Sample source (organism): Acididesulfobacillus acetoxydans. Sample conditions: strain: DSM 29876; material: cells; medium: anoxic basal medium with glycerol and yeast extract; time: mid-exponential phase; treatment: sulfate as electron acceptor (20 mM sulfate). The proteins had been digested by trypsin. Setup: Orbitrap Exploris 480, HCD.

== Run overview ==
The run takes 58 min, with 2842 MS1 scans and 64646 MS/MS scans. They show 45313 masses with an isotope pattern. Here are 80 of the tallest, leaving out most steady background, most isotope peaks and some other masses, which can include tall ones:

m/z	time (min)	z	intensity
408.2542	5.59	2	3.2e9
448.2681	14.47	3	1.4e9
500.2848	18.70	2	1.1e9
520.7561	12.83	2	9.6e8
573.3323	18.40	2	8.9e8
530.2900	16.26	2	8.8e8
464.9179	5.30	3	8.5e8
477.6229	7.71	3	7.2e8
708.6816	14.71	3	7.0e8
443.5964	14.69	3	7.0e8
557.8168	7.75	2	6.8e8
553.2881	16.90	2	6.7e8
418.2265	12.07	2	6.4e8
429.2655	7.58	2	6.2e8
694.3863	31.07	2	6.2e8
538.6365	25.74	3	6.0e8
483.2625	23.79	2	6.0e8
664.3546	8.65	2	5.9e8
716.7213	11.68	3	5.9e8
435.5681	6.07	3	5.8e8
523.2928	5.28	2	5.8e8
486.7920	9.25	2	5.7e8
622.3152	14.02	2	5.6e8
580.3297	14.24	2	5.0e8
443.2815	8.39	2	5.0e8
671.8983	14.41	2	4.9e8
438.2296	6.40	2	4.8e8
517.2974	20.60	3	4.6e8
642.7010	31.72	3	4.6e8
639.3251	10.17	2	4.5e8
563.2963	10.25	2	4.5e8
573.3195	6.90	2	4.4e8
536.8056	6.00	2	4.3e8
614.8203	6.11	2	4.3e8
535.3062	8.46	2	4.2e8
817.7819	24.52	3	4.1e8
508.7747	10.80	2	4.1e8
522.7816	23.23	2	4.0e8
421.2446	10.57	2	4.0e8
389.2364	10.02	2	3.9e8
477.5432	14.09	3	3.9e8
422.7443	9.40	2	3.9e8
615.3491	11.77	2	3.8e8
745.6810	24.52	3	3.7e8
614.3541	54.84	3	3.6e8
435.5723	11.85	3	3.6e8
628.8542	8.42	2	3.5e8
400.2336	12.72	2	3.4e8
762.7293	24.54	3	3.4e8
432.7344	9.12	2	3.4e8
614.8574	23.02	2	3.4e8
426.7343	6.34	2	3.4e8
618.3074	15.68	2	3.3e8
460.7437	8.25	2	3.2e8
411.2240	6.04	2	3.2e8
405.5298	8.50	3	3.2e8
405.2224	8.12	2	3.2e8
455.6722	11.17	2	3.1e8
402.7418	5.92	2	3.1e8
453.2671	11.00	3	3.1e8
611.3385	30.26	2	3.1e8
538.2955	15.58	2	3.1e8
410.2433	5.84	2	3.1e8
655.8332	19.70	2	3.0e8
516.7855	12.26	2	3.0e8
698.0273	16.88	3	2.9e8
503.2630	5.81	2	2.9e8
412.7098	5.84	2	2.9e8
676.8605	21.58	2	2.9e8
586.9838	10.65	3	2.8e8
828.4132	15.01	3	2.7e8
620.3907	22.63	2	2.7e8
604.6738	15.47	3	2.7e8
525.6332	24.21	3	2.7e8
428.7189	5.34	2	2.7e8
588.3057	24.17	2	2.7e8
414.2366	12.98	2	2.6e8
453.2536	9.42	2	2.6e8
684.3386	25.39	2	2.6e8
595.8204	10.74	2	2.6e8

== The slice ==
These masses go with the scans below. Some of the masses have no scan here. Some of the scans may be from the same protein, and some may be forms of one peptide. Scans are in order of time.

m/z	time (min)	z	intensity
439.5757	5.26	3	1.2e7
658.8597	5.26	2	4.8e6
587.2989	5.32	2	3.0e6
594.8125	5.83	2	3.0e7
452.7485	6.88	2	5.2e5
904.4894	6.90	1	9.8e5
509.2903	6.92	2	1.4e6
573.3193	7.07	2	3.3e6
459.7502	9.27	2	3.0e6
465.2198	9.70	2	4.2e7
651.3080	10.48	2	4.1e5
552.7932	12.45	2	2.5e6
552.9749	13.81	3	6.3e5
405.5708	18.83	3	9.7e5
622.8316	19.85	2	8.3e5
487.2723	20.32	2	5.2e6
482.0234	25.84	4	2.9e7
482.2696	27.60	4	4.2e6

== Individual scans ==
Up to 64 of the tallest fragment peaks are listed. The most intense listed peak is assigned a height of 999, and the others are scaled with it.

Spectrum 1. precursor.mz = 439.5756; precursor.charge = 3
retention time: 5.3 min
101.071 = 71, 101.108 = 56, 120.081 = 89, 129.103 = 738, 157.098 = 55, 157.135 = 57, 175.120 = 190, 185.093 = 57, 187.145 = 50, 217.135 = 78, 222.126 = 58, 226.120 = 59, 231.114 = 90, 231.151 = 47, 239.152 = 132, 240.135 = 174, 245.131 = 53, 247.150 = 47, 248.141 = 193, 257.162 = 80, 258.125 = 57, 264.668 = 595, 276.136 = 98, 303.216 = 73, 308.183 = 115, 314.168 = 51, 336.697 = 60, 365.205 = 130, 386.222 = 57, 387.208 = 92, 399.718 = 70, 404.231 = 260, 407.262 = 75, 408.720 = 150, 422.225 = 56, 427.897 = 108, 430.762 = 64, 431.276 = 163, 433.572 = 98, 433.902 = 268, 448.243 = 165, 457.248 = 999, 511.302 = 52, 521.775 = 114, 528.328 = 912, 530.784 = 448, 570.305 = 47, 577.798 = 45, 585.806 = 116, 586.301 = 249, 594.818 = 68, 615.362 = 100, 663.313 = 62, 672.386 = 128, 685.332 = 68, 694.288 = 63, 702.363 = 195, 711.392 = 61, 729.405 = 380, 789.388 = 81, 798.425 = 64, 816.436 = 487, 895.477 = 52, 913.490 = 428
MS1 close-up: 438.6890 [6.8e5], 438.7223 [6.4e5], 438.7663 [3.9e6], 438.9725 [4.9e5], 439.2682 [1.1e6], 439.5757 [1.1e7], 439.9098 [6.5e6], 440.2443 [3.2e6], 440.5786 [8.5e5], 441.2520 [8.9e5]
What each peak is:
175.120	y1 +R
303.216	y2 +K
431.276	y3 +Q
528.328	y4 +P
264.668	y4^2
615.362	y5 +S
308.183	y5^2
672.386	y6 +G
336.697	y6^2
729.405	y7 +G
365.205	y7^2
816.436	y8 +S
408.720	y8^2
913.490	y9 +P
457.248	y9^2
530.784	y10^2 +F
594.818	y11^2 +Q
257.162	b2 +KQ
404.231	b3 +F
702.363	b7
789.388	b8 +S
511.302	y4-NH3
711.392	y7-H2O
798.425	y8-H2O
399.718	y8-H2O^2
895.477	y9-H2O
448.243	y9-H2O^2
521.775	y10-H2O^2
585.806	y11-H2O^2
586.301	y11-NH3^2
239.152	b2-H2O
240.135	b2-NH3
386.222	b3-H2O
387.208	b3-NH3
570.305	b5-H2O
314.168	b6-H2O^2
685.332	b7-NH3
101.108	a1
433.572	precursor-H2O^3
433.902	precursor-NH3^3
157.098	PS-CO internal
185.093	PS internal
217.135	FP-CO internal
226.120	PQ internal
245.131	FP internal
248.141	QF-CO internal
276.136	QF internal
101.071	imm. Q
120.081	imm. F
Putative peptide: KQFPSGGSPQKR
Match confidence: 0.99
From: Small ribosomal subunit protein uS12 (rpsL, A0A8S0XAM9)

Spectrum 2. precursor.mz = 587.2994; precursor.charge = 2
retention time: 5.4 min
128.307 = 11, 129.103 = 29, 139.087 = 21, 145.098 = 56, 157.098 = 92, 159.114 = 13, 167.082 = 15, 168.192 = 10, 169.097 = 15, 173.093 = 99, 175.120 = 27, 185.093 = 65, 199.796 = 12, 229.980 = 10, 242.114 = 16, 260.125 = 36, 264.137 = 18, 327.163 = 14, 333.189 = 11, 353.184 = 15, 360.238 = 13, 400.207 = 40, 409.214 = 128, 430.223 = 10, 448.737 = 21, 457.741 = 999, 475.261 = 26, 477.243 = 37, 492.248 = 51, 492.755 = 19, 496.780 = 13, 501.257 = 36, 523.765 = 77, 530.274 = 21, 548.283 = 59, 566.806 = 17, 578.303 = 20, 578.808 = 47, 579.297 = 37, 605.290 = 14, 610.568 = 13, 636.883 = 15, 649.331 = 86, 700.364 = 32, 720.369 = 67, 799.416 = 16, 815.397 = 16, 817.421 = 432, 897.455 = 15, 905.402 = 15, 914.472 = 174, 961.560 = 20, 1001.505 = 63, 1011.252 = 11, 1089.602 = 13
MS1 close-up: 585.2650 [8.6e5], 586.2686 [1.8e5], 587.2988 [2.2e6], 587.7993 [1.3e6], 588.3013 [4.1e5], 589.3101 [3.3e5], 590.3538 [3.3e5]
What each peak is:
175.120	y1 +R
333.189	y3 +GT
477.243	y5 +GS
548.283	y6 +A
649.331	y7 +T
720.369	y8 +A
817.421	y9 +P
409.214	y9^2
914.472	y10 +P
457.741	y10^2
1001.505	y11 +S
501.257	y11^2
173.093	b2 +TA
260.125	b3 +S
530.274	y6-H2O
799.416	y9-H2O
400.207	y9-H2O^2
897.455	y10-NH3
448.737	y10-H2O^2
492.248	y11-H2O^2
242.114	b3-H2O
145.098	a2
157.098	SP-CO internal
167.082	SP-H2O internal
169.097	PA internal
185.093	SP internal
353.184	ASPP internal
Putative peptide: TASPPATAGSGTR
Match confidence: 0.99
From: UvrABC system protein B (uvrB, A0A8S0XAC8)

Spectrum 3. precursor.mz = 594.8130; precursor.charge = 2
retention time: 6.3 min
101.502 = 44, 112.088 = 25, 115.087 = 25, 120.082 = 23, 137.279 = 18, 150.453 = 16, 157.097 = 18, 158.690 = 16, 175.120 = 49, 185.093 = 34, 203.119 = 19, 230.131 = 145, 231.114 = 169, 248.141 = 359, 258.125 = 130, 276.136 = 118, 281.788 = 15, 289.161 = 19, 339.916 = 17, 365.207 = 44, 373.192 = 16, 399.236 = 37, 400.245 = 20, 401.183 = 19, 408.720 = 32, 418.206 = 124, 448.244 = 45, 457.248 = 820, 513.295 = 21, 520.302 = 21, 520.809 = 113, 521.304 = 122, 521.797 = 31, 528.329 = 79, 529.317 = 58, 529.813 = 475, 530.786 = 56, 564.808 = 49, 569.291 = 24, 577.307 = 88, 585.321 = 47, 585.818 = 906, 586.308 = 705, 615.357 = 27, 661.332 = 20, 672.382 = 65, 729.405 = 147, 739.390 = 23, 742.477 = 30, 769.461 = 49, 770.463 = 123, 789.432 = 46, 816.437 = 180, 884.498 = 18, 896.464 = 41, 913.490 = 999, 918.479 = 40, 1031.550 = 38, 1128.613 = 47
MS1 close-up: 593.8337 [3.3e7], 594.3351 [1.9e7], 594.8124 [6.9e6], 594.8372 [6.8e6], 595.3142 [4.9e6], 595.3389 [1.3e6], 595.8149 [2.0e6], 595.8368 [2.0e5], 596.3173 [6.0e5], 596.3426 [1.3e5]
Compared with scan 1, this peptide measures about 128.09 Da lighter. Shared peaks include that scan's y6, y7, y7^2, y8, y8^2, y9, y9^2 and y10^2. Moved by the same mass: that scan's b3 to 276.136 (b2 here).
What each peak is:
175.120	y1 +R
528.329	y4 +PQK
615.357	y5 +S
672.382	y6 +G
729.405	y7 +G
365.207	y7^2
816.437	y8 +S
408.720	y8^2
913.490	y9 +P
457.248	y9^2
530.786	y10^2 +F
276.136	b2 +QF
373.192	b3 +P
896.464	y9-NH3
448.244	y9-H2O^2
258.125	b2-H2O
248.141	a2
157.097	PS-CO internal
185.093	PS internal
112.088	imm. R-NH3
120.082	imm. F
Putative peptide: QFPSGGSPQKR
Match confidence: 0.99
From: Small ribosomal subunit protein uS12 (rpsL, A0A8S0XAM9)

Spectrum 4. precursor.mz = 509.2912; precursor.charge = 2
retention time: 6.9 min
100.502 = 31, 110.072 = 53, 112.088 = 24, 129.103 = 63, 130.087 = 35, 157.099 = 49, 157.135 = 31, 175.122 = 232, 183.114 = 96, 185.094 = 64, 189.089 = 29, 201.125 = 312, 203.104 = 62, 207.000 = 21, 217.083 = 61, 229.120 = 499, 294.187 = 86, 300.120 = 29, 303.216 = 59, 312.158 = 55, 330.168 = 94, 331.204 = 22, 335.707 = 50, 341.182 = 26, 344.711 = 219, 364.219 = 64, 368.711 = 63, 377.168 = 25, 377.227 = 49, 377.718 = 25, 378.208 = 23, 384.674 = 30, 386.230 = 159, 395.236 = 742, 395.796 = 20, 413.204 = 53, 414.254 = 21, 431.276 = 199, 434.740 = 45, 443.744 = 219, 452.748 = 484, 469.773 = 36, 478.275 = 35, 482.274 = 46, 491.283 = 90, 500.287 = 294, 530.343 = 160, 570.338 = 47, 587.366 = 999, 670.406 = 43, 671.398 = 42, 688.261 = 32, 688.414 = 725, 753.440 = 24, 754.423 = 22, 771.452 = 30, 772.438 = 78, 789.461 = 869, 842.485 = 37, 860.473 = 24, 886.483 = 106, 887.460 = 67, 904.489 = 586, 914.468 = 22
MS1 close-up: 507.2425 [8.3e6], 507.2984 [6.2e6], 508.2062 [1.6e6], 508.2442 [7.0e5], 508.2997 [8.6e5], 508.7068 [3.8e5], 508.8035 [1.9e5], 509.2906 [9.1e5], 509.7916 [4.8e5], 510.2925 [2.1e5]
What each peak is:
175.122	y1 +R
303.216	y2 +K
431.276	y3 +Q
530.343	y4 +V
587.366	y5 +G
294.187	y5^2
688.414	y6 +T
344.711	y6^2
789.461	y7 +T
395.236	y7^2
904.489	y8 +D
452.748	y8^2
229.120	b2 +LD
330.168	b3 +T
570.338	y5-NH3
670.406	y6-H2O
335.707	y6-H2O^2
771.452	y7-H2O
772.438	y7-NH3
386.230	y7-H2O^2
886.483	y8-H2O
887.460	y8-NH3
443.744	y8-H2O^2
312.158	b3-H2O
413.204	b4-H2O
201.125	a2
500.287	precursor-H2O^2
129.103	GV-CO internal
157.099	GV internal
185.094	TT-H2O internal
189.089	DT-CO internal
203.104	TT internal
217.083	DT internal
112.088	imm. R-NH3
Putative peptide: LDTTGVQKR
Match confidence: 0.99
From: Small ribosomal subunit protein uS12 (rpsL, A0A8S0XAM9)

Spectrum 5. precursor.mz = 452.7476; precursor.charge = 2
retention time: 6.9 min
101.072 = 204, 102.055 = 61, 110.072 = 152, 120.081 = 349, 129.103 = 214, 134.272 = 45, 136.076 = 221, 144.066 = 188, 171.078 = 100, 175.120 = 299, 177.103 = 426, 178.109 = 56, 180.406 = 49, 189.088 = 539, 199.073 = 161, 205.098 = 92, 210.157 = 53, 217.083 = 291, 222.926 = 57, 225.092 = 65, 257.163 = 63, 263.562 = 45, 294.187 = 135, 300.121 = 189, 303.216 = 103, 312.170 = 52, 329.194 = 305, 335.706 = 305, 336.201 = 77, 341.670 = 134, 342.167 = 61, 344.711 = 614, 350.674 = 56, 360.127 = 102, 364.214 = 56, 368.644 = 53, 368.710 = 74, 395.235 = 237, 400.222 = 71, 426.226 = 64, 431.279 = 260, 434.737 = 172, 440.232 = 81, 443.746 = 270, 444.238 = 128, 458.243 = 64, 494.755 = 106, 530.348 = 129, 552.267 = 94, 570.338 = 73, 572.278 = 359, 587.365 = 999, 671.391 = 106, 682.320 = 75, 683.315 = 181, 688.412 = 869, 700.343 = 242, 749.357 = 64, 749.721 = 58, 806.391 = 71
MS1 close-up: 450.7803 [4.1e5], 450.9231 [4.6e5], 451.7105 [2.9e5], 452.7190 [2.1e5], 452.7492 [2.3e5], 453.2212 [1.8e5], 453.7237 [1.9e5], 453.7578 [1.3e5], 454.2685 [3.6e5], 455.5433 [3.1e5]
Against scan 4, the neutral mass is about 113.09 Da lighter. The peaks in common include scan 4's y2, y3, y4, y5, y5^2, y6, y6^2 and y7^2. Shifted by that mass: that scan's b3 to 217.083 (b2 here).
What each peak is:
175.120	y1 +R
303.216	y2 +K
431.279	y3 +Q
530.348	y4 +V
587.365	y5 +G
294.187	y5^2
688.412	y6 +T
344.711	y6^2
395.235	y7^2 +T
217.083	b2 +DT
257.163	y4-NH3^2
570.338	y5-NH3
671.391	y6-NH3
335.706	y6-H2O^2
336.201	y6-NH3^2
199.073	b2-H2O
300.121	b3-H2O
189.088	a2
443.746	precursor-H2O^2
444.238	precursor-NH3^2
101.072	imm. Q
Putative peptide: DTTGVQKR
Match confidence: 0.99
From: Small ribosomal subunit protein uS12 (rpsL, A0A8S0XAM9)

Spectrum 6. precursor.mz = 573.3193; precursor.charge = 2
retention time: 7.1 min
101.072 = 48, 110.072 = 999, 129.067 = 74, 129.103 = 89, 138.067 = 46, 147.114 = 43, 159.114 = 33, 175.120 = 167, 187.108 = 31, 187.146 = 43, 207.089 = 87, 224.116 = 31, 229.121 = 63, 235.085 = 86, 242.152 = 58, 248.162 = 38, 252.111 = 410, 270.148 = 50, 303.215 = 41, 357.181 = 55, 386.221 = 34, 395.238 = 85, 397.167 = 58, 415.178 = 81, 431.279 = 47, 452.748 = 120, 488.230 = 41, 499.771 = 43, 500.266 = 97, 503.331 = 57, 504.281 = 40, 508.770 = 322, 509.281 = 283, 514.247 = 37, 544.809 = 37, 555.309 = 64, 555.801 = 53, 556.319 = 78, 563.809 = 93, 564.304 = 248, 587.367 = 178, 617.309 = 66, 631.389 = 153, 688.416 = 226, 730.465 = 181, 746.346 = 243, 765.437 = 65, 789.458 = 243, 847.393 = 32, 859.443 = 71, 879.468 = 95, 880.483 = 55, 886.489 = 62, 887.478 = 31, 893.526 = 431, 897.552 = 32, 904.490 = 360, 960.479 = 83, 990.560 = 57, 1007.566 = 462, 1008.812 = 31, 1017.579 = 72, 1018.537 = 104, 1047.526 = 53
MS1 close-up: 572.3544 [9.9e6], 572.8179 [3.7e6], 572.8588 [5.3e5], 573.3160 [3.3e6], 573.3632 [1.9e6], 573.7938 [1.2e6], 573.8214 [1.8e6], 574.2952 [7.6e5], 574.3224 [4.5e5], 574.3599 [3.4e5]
Compared with scan 4, the neutral mass is about 128.06 Da heavier. Shared peaks include scan 4's y2, y3, y5, y6, y7, y7^2, y8 and y8^2. Shifted by that mass: scan 4's b2 to 357.181 (b4 here).
What each peak is:
175.120	y1 +R
303.215	y2 +K
431.279	y3 +Q
587.367	y5 +GV
688.416	y6 +T
789.458	y7 +T
395.238	y7^2
904.490	y8 +D
452.748	y8^2
1017.579	y9 +L
544.809	y10^2 +A
129.067	b2 +GA
242.152	b3 +L
357.181	b4 +D
886.489	y8-H2O
887.478	y8-NH3
101.072	a2
Putative peptide: GALDTTGVQKR
Match confidence: 0.99
From: Small ribosomal subunit protein uS12 (rpsL, A0A8S0XAM9)
Probable co-eluting peptide: HNYVQSIRK, charge 2, m/z 572.82; its peaks: y1 147.114, b2 252.111, b3 415.178, y4 503.331, b4 514.247, y5 631.389, y6 730.465, y7 893.526, y8 1007.566

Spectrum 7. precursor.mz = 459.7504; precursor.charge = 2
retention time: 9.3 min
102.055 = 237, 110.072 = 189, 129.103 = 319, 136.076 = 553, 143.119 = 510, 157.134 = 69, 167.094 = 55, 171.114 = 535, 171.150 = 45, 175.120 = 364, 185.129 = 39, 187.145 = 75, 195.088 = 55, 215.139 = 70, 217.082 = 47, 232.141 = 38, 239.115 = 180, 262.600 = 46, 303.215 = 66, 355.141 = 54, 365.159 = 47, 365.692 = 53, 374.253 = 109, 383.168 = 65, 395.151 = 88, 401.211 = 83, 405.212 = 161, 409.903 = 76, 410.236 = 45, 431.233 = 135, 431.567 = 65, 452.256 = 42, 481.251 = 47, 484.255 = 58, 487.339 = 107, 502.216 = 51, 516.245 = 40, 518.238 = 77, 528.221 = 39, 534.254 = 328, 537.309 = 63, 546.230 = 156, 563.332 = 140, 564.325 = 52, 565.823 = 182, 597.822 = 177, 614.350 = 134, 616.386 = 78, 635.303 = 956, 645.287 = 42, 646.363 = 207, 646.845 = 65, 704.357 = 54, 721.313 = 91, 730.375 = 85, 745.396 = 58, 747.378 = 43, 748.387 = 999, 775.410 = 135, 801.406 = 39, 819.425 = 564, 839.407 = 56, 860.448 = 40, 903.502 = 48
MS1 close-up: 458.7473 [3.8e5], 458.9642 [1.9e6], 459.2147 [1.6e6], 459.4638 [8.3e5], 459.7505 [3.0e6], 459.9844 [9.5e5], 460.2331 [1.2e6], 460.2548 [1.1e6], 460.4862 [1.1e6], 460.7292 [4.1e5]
What each peak is:
175.120	y1 +R
405.212	y3 +TE
534.254	y4 +E
635.303	y5 +T
748.387	y6 +L
819.425	y7 +A
171.114	b2 +VA
516.245	y4-H2O
730.375	y6-H2O
365.692	y6-H2O^2
801.406	y7-H2O
401.211	y7-H2O^2
143.119	a2
157.134	AL-CO internal
185.129	AL internal
187.145	LT-CO internal
215.139	LT internal
102.055	imm. E
Putative peptide: VALTETER
Match confidence: 0.99
From: UvrABC system protein B (uvrB, A0A8S0XAC8)
Probable co-eluting peptide: THSGYPGGLKEM[Oxidation]PYKR, charge 4, m/z 459.98; its peaks: b2 239.115, y2 303.215, b4 383.168, b5 546.230, y4 563.332, y6 839.407

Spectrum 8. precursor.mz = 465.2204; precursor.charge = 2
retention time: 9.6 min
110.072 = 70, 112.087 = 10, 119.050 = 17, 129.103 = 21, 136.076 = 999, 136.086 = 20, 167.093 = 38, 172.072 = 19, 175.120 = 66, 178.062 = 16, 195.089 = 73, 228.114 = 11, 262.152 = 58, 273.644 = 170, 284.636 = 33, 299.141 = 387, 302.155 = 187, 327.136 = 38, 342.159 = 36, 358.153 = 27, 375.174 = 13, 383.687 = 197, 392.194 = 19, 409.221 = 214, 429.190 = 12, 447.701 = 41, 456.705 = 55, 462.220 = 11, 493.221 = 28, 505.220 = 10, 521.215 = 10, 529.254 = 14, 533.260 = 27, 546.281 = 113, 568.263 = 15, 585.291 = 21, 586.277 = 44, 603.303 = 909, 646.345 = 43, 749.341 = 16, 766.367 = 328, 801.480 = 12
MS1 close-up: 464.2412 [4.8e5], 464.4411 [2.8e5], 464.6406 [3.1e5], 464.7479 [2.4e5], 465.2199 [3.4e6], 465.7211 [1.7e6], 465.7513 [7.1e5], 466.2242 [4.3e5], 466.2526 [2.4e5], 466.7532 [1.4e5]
What each peak is:
175.120	y1 +R
262.152	y2 +S
409.221	y3 +F
546.281	y4 +H
273.644	y4^2
603.303	y5 +G
302.155	y5^2
766.367	y6 +Y
383.687	y6^2
327.136	b2 +YY
521.215	b4 +GH
392.194	y3-NH3
529.254	y4-NH3
585.291	y5-H2O
586.277	y5-NH3
749.341	y6-NH3
375.174	y6-NH3^2
299.141	a2
493.221	a4
456.705	precursor-NH3^2
167.093	GH-CO internal
195.089	GH internal
342.159	GHF internal
358.153	YGH internal
429.190	GHFS internal
505.220	YGHF internal
110.072	imm. H
112.087	imm. R-NH3
136.076	imm. Y
Putative peptide: YYGHFSR
Match confidence: 0.99
From: Hsp20/alpha crystallin family (DEACI_1745, A0A8S0X6J1)

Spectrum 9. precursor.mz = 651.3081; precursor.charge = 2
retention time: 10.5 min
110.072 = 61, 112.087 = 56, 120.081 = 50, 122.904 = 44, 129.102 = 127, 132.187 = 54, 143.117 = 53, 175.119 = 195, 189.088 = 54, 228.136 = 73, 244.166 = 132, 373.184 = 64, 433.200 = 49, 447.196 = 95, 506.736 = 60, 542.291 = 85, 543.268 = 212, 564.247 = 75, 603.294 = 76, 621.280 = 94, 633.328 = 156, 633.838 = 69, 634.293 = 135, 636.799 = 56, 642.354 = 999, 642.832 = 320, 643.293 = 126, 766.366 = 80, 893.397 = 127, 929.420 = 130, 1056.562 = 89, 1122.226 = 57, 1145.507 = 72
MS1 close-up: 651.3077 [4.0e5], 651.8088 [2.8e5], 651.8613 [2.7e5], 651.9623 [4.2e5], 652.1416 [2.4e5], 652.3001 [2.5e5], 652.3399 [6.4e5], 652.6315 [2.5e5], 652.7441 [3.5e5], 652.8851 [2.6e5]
Relative to scan 8, this peptide measures about 372.18 Da heavier. Shared peaks include scan 8's y1, y5 and y6. Shifted by that mass: scan 8's b4 to 893.397 (b7 here).
What each peak is:
175.119	y1 +R
603.294	y5
766.366	y6 +Y
929.420	y7 +Y
543.268	y8^2 +R
373.184	b3 +SER
893.397	b7
447.196	b7^2
564.247	b9^2 +FS
189.088	a2
110.072	imm. H
112.087	imm. R-NH3
120.081	imm. F
Putative peptide: SERYYGHFSR
Match confidence: 0.99
From: Hsp20/alpha crystallin family (DEACI_1745, A0A8S0X6J1)

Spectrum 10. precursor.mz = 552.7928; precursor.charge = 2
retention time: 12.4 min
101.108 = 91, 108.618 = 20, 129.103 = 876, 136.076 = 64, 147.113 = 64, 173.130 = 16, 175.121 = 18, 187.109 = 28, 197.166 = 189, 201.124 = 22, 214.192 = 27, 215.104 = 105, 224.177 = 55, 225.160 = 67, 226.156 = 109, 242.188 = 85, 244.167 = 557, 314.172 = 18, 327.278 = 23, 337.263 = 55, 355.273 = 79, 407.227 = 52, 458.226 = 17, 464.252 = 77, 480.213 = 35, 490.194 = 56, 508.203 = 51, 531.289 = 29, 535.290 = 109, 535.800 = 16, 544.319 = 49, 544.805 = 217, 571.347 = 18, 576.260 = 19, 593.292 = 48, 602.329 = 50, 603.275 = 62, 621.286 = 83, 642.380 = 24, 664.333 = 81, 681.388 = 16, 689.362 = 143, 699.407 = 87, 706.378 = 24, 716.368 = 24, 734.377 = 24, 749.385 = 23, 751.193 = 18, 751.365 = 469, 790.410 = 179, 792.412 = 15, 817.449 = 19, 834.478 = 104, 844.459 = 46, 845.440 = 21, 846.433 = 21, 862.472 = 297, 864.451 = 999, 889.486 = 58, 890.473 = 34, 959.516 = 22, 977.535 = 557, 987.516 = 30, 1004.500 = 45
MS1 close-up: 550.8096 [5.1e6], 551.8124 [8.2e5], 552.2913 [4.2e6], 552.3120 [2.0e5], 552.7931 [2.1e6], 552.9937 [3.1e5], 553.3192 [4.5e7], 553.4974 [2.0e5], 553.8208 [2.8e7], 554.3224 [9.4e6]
What each peak is: none
Putative peptide: none found
Seems to contain ions of: KLLSEAGYPK, charge 2, m/z 553.32; its peaks: y1 147.113, b2 242.188, y2 244.167, b3 355.273, y3 407.227, y4 464.252, y5 535.290, b5 571.347, b6 642.380, y6 664.333, b7 699.407, y7 751.365, b8 862.472, y8 864.451, b9 959.516, y9 977.535

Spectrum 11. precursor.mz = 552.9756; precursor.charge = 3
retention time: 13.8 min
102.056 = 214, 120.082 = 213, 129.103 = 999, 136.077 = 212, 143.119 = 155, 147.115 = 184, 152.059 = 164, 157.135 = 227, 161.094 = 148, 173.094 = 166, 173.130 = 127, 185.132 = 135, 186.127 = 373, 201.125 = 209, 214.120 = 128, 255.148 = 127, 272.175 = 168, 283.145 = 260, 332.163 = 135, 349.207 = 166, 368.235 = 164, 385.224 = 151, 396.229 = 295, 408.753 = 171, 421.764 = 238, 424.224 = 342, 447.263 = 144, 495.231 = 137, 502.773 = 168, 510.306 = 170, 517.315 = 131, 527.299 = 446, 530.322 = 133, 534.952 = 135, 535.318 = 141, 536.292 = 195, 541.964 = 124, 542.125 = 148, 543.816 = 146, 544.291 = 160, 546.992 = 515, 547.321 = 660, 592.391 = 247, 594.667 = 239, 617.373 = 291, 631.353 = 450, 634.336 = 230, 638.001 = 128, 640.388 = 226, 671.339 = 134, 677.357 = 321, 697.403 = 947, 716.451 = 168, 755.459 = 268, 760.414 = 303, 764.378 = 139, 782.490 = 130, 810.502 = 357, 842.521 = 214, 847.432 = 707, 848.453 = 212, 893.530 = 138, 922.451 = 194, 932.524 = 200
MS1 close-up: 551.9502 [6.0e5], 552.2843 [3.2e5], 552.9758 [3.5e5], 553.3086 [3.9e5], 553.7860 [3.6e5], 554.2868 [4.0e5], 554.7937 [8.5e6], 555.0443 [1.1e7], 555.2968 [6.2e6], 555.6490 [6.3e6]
What each peak is:
147.115	y1 +K
631.353	y5
760.414	y6 +E
847.432	y7 +S
424.224	y7^2
527.299	b4
640.388	b5 +L
697.403	b6 +G
349.207	b6^2
810.502	b7 +L
129.103	y1-H2O
255.148	b4-H2O^2
102.056	imm. E
Putative peptide: RLQELGLSEAERQK
Match confidence: 0.90
From: DNA repair protein RecN (DEACI_2525, A0A8S0XY97)

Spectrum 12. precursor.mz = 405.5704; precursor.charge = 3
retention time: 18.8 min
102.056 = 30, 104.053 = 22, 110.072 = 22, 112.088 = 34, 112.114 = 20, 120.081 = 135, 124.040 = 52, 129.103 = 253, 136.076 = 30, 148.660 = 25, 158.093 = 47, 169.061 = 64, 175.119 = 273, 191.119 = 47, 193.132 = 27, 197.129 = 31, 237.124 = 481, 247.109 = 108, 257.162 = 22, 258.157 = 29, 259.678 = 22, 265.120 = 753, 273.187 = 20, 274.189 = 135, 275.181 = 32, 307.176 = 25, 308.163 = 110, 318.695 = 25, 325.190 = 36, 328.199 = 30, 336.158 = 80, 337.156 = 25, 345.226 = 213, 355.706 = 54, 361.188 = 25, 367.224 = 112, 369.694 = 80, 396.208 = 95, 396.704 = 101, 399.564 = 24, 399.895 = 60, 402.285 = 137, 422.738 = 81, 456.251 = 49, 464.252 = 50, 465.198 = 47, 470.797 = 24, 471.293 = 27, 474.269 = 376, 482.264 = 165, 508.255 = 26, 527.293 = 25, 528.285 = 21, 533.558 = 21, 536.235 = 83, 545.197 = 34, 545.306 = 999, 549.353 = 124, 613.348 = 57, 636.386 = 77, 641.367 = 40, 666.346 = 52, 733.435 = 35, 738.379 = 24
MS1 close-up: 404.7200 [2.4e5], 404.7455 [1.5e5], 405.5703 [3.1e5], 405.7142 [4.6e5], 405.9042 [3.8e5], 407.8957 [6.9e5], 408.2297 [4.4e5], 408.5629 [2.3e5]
What each peak is:
175.119	y1 +R
274.189	y2 +V
402.285	y3 +K
549.353	y4 +F
275.181	y4^2
636.386	y5 +S
318.695	y5^2
733.435	y6 +P
367.224	y6^2
482.264	b4
666.346	b6 +PS
158.093	y1-NH3
257.162	y2-NH3
193.132	y3-NH3^2
422.738	y7-H2O^2
464.252	b4-H2O
197.129	a2
399.564	precursor-H2O^3
399.895	precursor-NH3^3
102.056	imm. E
112.088	imm. R-NH3
120.081	imm. F
Putative peptide: [Gln->pyro-Glu]-QLKEPSFKVR
Match confidence: 0.99
From: Small ribosomal subunit protein uS14 (rpsZ, A0A8S0WLR8)

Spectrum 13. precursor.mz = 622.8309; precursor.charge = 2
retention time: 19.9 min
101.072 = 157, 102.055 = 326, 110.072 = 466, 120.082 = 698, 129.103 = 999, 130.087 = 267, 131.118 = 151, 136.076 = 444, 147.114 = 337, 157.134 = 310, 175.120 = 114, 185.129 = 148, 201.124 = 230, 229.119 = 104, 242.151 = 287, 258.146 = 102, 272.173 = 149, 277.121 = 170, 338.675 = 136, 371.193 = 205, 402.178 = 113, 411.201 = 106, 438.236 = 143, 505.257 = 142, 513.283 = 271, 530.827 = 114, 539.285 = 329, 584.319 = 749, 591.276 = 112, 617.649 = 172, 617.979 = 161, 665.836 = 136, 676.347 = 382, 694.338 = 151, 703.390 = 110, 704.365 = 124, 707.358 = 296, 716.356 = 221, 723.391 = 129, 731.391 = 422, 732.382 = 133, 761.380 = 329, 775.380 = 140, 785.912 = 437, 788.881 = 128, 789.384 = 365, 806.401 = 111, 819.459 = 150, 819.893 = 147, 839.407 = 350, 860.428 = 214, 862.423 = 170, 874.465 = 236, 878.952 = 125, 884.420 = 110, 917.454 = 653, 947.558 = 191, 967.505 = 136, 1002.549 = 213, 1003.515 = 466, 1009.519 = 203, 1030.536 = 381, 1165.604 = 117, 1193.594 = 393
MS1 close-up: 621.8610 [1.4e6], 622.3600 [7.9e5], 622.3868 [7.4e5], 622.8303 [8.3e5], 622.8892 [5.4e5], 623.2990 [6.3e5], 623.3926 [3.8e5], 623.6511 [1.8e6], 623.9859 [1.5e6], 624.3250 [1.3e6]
What each peak is:
175.120	y1 +R
591.276	y5
704.365	y6 +L
761.380	y7 +G
874.465	y8 +L
1003.515	y9 +E
242.151	b2 +LQ
371.193	b3 +E
101.072	imm. Q
102.055	imm. E
Putative peptide: LQELGLSEAER
Match confidence: 0.90
From: DNA repair protein RecN (DEACI_2525, A0A8S0XY97)
Probable co-eluting peptide: VRQEAFEGLYHTYQK, charge 3, m/z 623.65; its peaks: y1 147.114, y3 438.236, b4 513.283, y4 539.285, b5 584.319, y5 676.347, b6 731.391, y6 839.407, b7 860.428, b8 917.454, y8 1009.519, b9 1030.536, b10 1193.594

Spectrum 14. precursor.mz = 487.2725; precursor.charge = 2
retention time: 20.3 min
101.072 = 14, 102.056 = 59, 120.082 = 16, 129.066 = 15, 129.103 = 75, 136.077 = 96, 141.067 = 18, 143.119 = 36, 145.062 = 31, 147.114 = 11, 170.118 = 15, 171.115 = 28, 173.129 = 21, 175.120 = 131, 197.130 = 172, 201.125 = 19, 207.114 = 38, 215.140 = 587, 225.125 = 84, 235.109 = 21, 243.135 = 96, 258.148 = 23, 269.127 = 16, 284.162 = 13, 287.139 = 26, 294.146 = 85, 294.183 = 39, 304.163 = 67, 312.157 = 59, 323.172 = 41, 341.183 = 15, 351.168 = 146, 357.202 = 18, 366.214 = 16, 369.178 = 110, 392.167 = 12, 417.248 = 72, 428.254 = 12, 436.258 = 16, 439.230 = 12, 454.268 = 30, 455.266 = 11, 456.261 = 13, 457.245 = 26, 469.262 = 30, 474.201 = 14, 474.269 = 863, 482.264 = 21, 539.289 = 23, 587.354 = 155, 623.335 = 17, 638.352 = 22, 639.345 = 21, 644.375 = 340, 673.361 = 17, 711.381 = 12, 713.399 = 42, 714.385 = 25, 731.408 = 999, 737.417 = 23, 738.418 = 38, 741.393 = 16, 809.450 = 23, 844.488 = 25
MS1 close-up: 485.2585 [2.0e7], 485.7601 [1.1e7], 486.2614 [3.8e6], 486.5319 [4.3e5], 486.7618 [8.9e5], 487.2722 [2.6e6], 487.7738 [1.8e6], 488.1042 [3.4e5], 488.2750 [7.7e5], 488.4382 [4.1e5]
What each peak is:
175.120	y1 +R
304.163	y2 +E
417.248	y3 +L
474.269	y4 +G
587.354	y5 +L
294.183	y5^2
644.375	y6 +G
731.408	y7 +S
844.488	y8 +L
243.135	b2 +EL
287.139	y2-NH3
456.261	y4-H2O
457.245	y4-NH3
713.399	y7-H2O
714.385	y7-NH3
357.202	y7-H2O^2
225.125	b2-H2O
312.157	b3-H2O
369.178	b4-H2O
482.264	b5-H2O
539.289	b6-H2O
102.056	a1
215.140	a2
143.119	GL-CO internal
145.062	SG internal
171.115	GL internal
173.129	LS-CO internal
201.125	LS internal
258.148	LSG internal
Putative peptide: ELSGLGLER
Match confidence: 0.99
From: DNA repair protein RecN (DEACI_2525, A0A8S0XY97)

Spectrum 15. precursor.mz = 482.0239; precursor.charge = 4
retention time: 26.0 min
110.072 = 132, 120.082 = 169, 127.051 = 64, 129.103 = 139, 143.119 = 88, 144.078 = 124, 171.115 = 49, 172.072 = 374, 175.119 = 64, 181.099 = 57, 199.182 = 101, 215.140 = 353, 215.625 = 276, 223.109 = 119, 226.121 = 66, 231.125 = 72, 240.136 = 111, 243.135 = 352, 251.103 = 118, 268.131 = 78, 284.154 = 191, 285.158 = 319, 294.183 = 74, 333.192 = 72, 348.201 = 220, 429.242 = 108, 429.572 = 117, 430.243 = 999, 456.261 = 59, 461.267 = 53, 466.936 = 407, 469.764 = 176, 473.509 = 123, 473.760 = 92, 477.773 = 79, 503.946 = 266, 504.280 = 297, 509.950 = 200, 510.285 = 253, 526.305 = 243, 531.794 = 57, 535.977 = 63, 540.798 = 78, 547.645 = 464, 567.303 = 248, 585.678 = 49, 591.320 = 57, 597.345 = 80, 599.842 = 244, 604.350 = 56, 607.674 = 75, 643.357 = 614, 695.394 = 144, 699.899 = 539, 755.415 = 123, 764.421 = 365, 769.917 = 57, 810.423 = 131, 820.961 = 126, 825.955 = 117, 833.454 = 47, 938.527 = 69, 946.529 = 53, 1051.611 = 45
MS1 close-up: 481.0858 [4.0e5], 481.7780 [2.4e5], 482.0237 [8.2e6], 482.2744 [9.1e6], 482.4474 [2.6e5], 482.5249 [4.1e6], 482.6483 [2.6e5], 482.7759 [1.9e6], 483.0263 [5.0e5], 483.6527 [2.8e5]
What each peak is:
175.119	y1 +R
333.192	y3 +SA
430.243	y4 +P
215.625	y4^2
567.303	y5 +H
284.154	y5^2
695.394	y6 +K
348.201	y6^2
810.423	y7 +D
938.527	y8 +K
469.764	y8^2
1051.611	y9 +L
526.305	y9^2
599.842	y10^2 +F
643.357	y11^2 +S
429.242	y11^3
699.899	y12^2 +L
466.936	y12^3
764.421	y13^2 +E
509.950	y13^3
820.961	y14^2 +L
547.645	y14^3
604.350	y16^3 +GL
172.072	b2 +NG
285.158	b3 +L
755.415	y13-H2O^2
268.131	b3-NH3
144.078	a2
143.119	GL-CO internal
171.115	GL internal
215.140	LE-CO internal
243.135	LE internal
110.072	imm. H
120.082	imm. F
510.285	y13^3 iso1
Putative peptide: NGLLELSFLKDKHPSAR
Match confidence: 0.99
From: Hsp20/alpha crystallin family (DEACI_1745, A0A8S0X6J1)

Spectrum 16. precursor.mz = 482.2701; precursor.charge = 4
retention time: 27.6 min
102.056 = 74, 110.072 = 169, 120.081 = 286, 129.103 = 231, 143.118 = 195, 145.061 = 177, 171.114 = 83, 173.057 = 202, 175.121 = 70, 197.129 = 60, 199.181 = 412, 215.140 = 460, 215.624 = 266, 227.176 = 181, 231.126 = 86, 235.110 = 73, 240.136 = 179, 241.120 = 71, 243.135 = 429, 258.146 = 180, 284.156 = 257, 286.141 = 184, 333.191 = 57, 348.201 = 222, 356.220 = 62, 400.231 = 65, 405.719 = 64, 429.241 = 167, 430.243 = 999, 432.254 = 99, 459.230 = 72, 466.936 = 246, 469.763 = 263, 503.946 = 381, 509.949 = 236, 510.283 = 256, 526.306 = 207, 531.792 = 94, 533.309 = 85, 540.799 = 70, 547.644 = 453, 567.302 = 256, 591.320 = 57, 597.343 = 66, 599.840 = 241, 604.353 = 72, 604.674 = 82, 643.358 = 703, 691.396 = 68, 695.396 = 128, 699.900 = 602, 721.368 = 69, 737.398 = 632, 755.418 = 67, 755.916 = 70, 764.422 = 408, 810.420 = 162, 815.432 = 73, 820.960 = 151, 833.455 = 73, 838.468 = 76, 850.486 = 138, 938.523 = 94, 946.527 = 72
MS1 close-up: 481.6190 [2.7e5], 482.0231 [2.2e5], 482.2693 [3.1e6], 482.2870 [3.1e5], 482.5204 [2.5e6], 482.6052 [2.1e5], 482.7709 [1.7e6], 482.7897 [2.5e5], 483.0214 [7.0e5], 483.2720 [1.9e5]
Compared with scan 15, the neutral mass is about 0.98 Da heavier. The peaks in common include scan 15's y11^3, y12^2, y12^3, y13^2, y13^3, y14^2, y14^3 and y16^3. Moved by the same mass: scan 15's b2 to 173.057, b3 to 286.141.
What each peak is:
175.121	y1 +R
333.191	y3 +SA
430.243	y4 +P
215.624	y4^2
567.302	y5 +H
284.156	y5^2
695.396	y6 +K
348.201	y6^2
810.420	y7 +D
405.719	y7^2
938.523	y8 +K
469.763	y8^2
526.306	y9^2 +L
599.840	y10^2 +F
400.231	y10^3
643.358	y11^2 +S
429.241	y11^3
699.900	y12^2 +L
466.936	y12^3
764.422	y13^2 +E
509.949	y13^3
820.960	y14^2 +L
547.644	y14^3
604.353	y16^3 +GL
173.057	b2 +N[Deamidated]G
286.141	b3 +L
591.320	y10-NH3^2
691.396	y12-NH3^2
755.418	y13-H2O^2
755.916	y13-NH3^2
145.061	a2
258.146	a3
143.118	GL-CO internal
171.114	GL internal
199.181	LL-CO internal
215.140	LE-CO internal
227.176	LL internal
235.110	SF internal
243.135	LE internal
356.220	LLE internal
102.056	imm. E
110.072	imm. H
120.081	imm. F
510.283	y13^3 iso1
Putative peptide: N[Deamidated]GLLELSFLKDKHPSAR
Match confidence: 0.95
From: Hsp20/alpha crystallin family (DEACI_1745, A0A8S0X6J1)

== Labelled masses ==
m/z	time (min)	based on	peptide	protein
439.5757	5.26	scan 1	KQFPSGGSPQKR	rpsL
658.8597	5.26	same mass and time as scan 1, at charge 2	KQFPSGGSPQKR	rpsL
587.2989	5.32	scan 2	TASPPATAGSGTR	uvrB
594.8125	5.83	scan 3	QFPSGGSPQKR	rpsL
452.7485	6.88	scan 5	DTTGVQKR	rpsL
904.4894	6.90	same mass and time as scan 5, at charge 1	DTTGVQKR	rpsL
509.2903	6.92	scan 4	LDTTGVQKR	rpsL
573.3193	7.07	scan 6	GALDTTGVQKR	rpsL
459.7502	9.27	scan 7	VALTETER	uvrB
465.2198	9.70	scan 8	YYGHFSR	Hsp20/alpha crystallin family (A0A8S0X6J1)
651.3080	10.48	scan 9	SERYYGHFSR	Hsp20/alpha crystallin family (A0A8S0X6J1)
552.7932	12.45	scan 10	unknown	-
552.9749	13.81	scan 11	RLQELGLSEAERQK	DNA repair protein RecN (A0A8S0XY97)
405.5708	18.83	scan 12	[Gln->pyro-Glu]-QLKEPSFKVR	rpsZ
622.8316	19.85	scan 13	LQELGLSEAER	DNA repair protein RecN (A0A8S0XY97)
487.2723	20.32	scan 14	ELSGLGLER	DNA repair protein RecN (A0A8S0XY97)
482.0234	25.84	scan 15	NGLLELSFLKDKHPSAR	Hsp20/alpha crystallin family (A0A8S0X6J1)
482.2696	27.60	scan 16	N[Deamidated]GLLELSFLKDKHPSAR	Hsp20/alpha crystallin family (A0A8S0X6J1)

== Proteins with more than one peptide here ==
- Scans 1, 3, 4, 5 and 6: 5 peptides of Small ribosomal subunit protein uS12 (rpsL, A0A8S0XAM9). These scans cover residues 34-45 and 114-124 of its 139 residues.
- Scans 2 and 7: 2 peptides of UvrABC system protein B (uvrB, A0A8S0XAC8). These scans cover residues 560-567 and 682-694 of its 694 residues.
- Scans 8, 9, 15 and 16: 3 peptides of Hsp20/alpha crystallin family (DEACI_1745, A0A8S0X6J1). These scans cover residues 91-100 and 119-135 of its 142 residues.
- Scans 11, 13 and 14: 3 peptides of DNA repair protein RecN (DEACI_2525, A0A8S0XY97). These scans cover residues 174-187 and 385-393 of its 571 residues.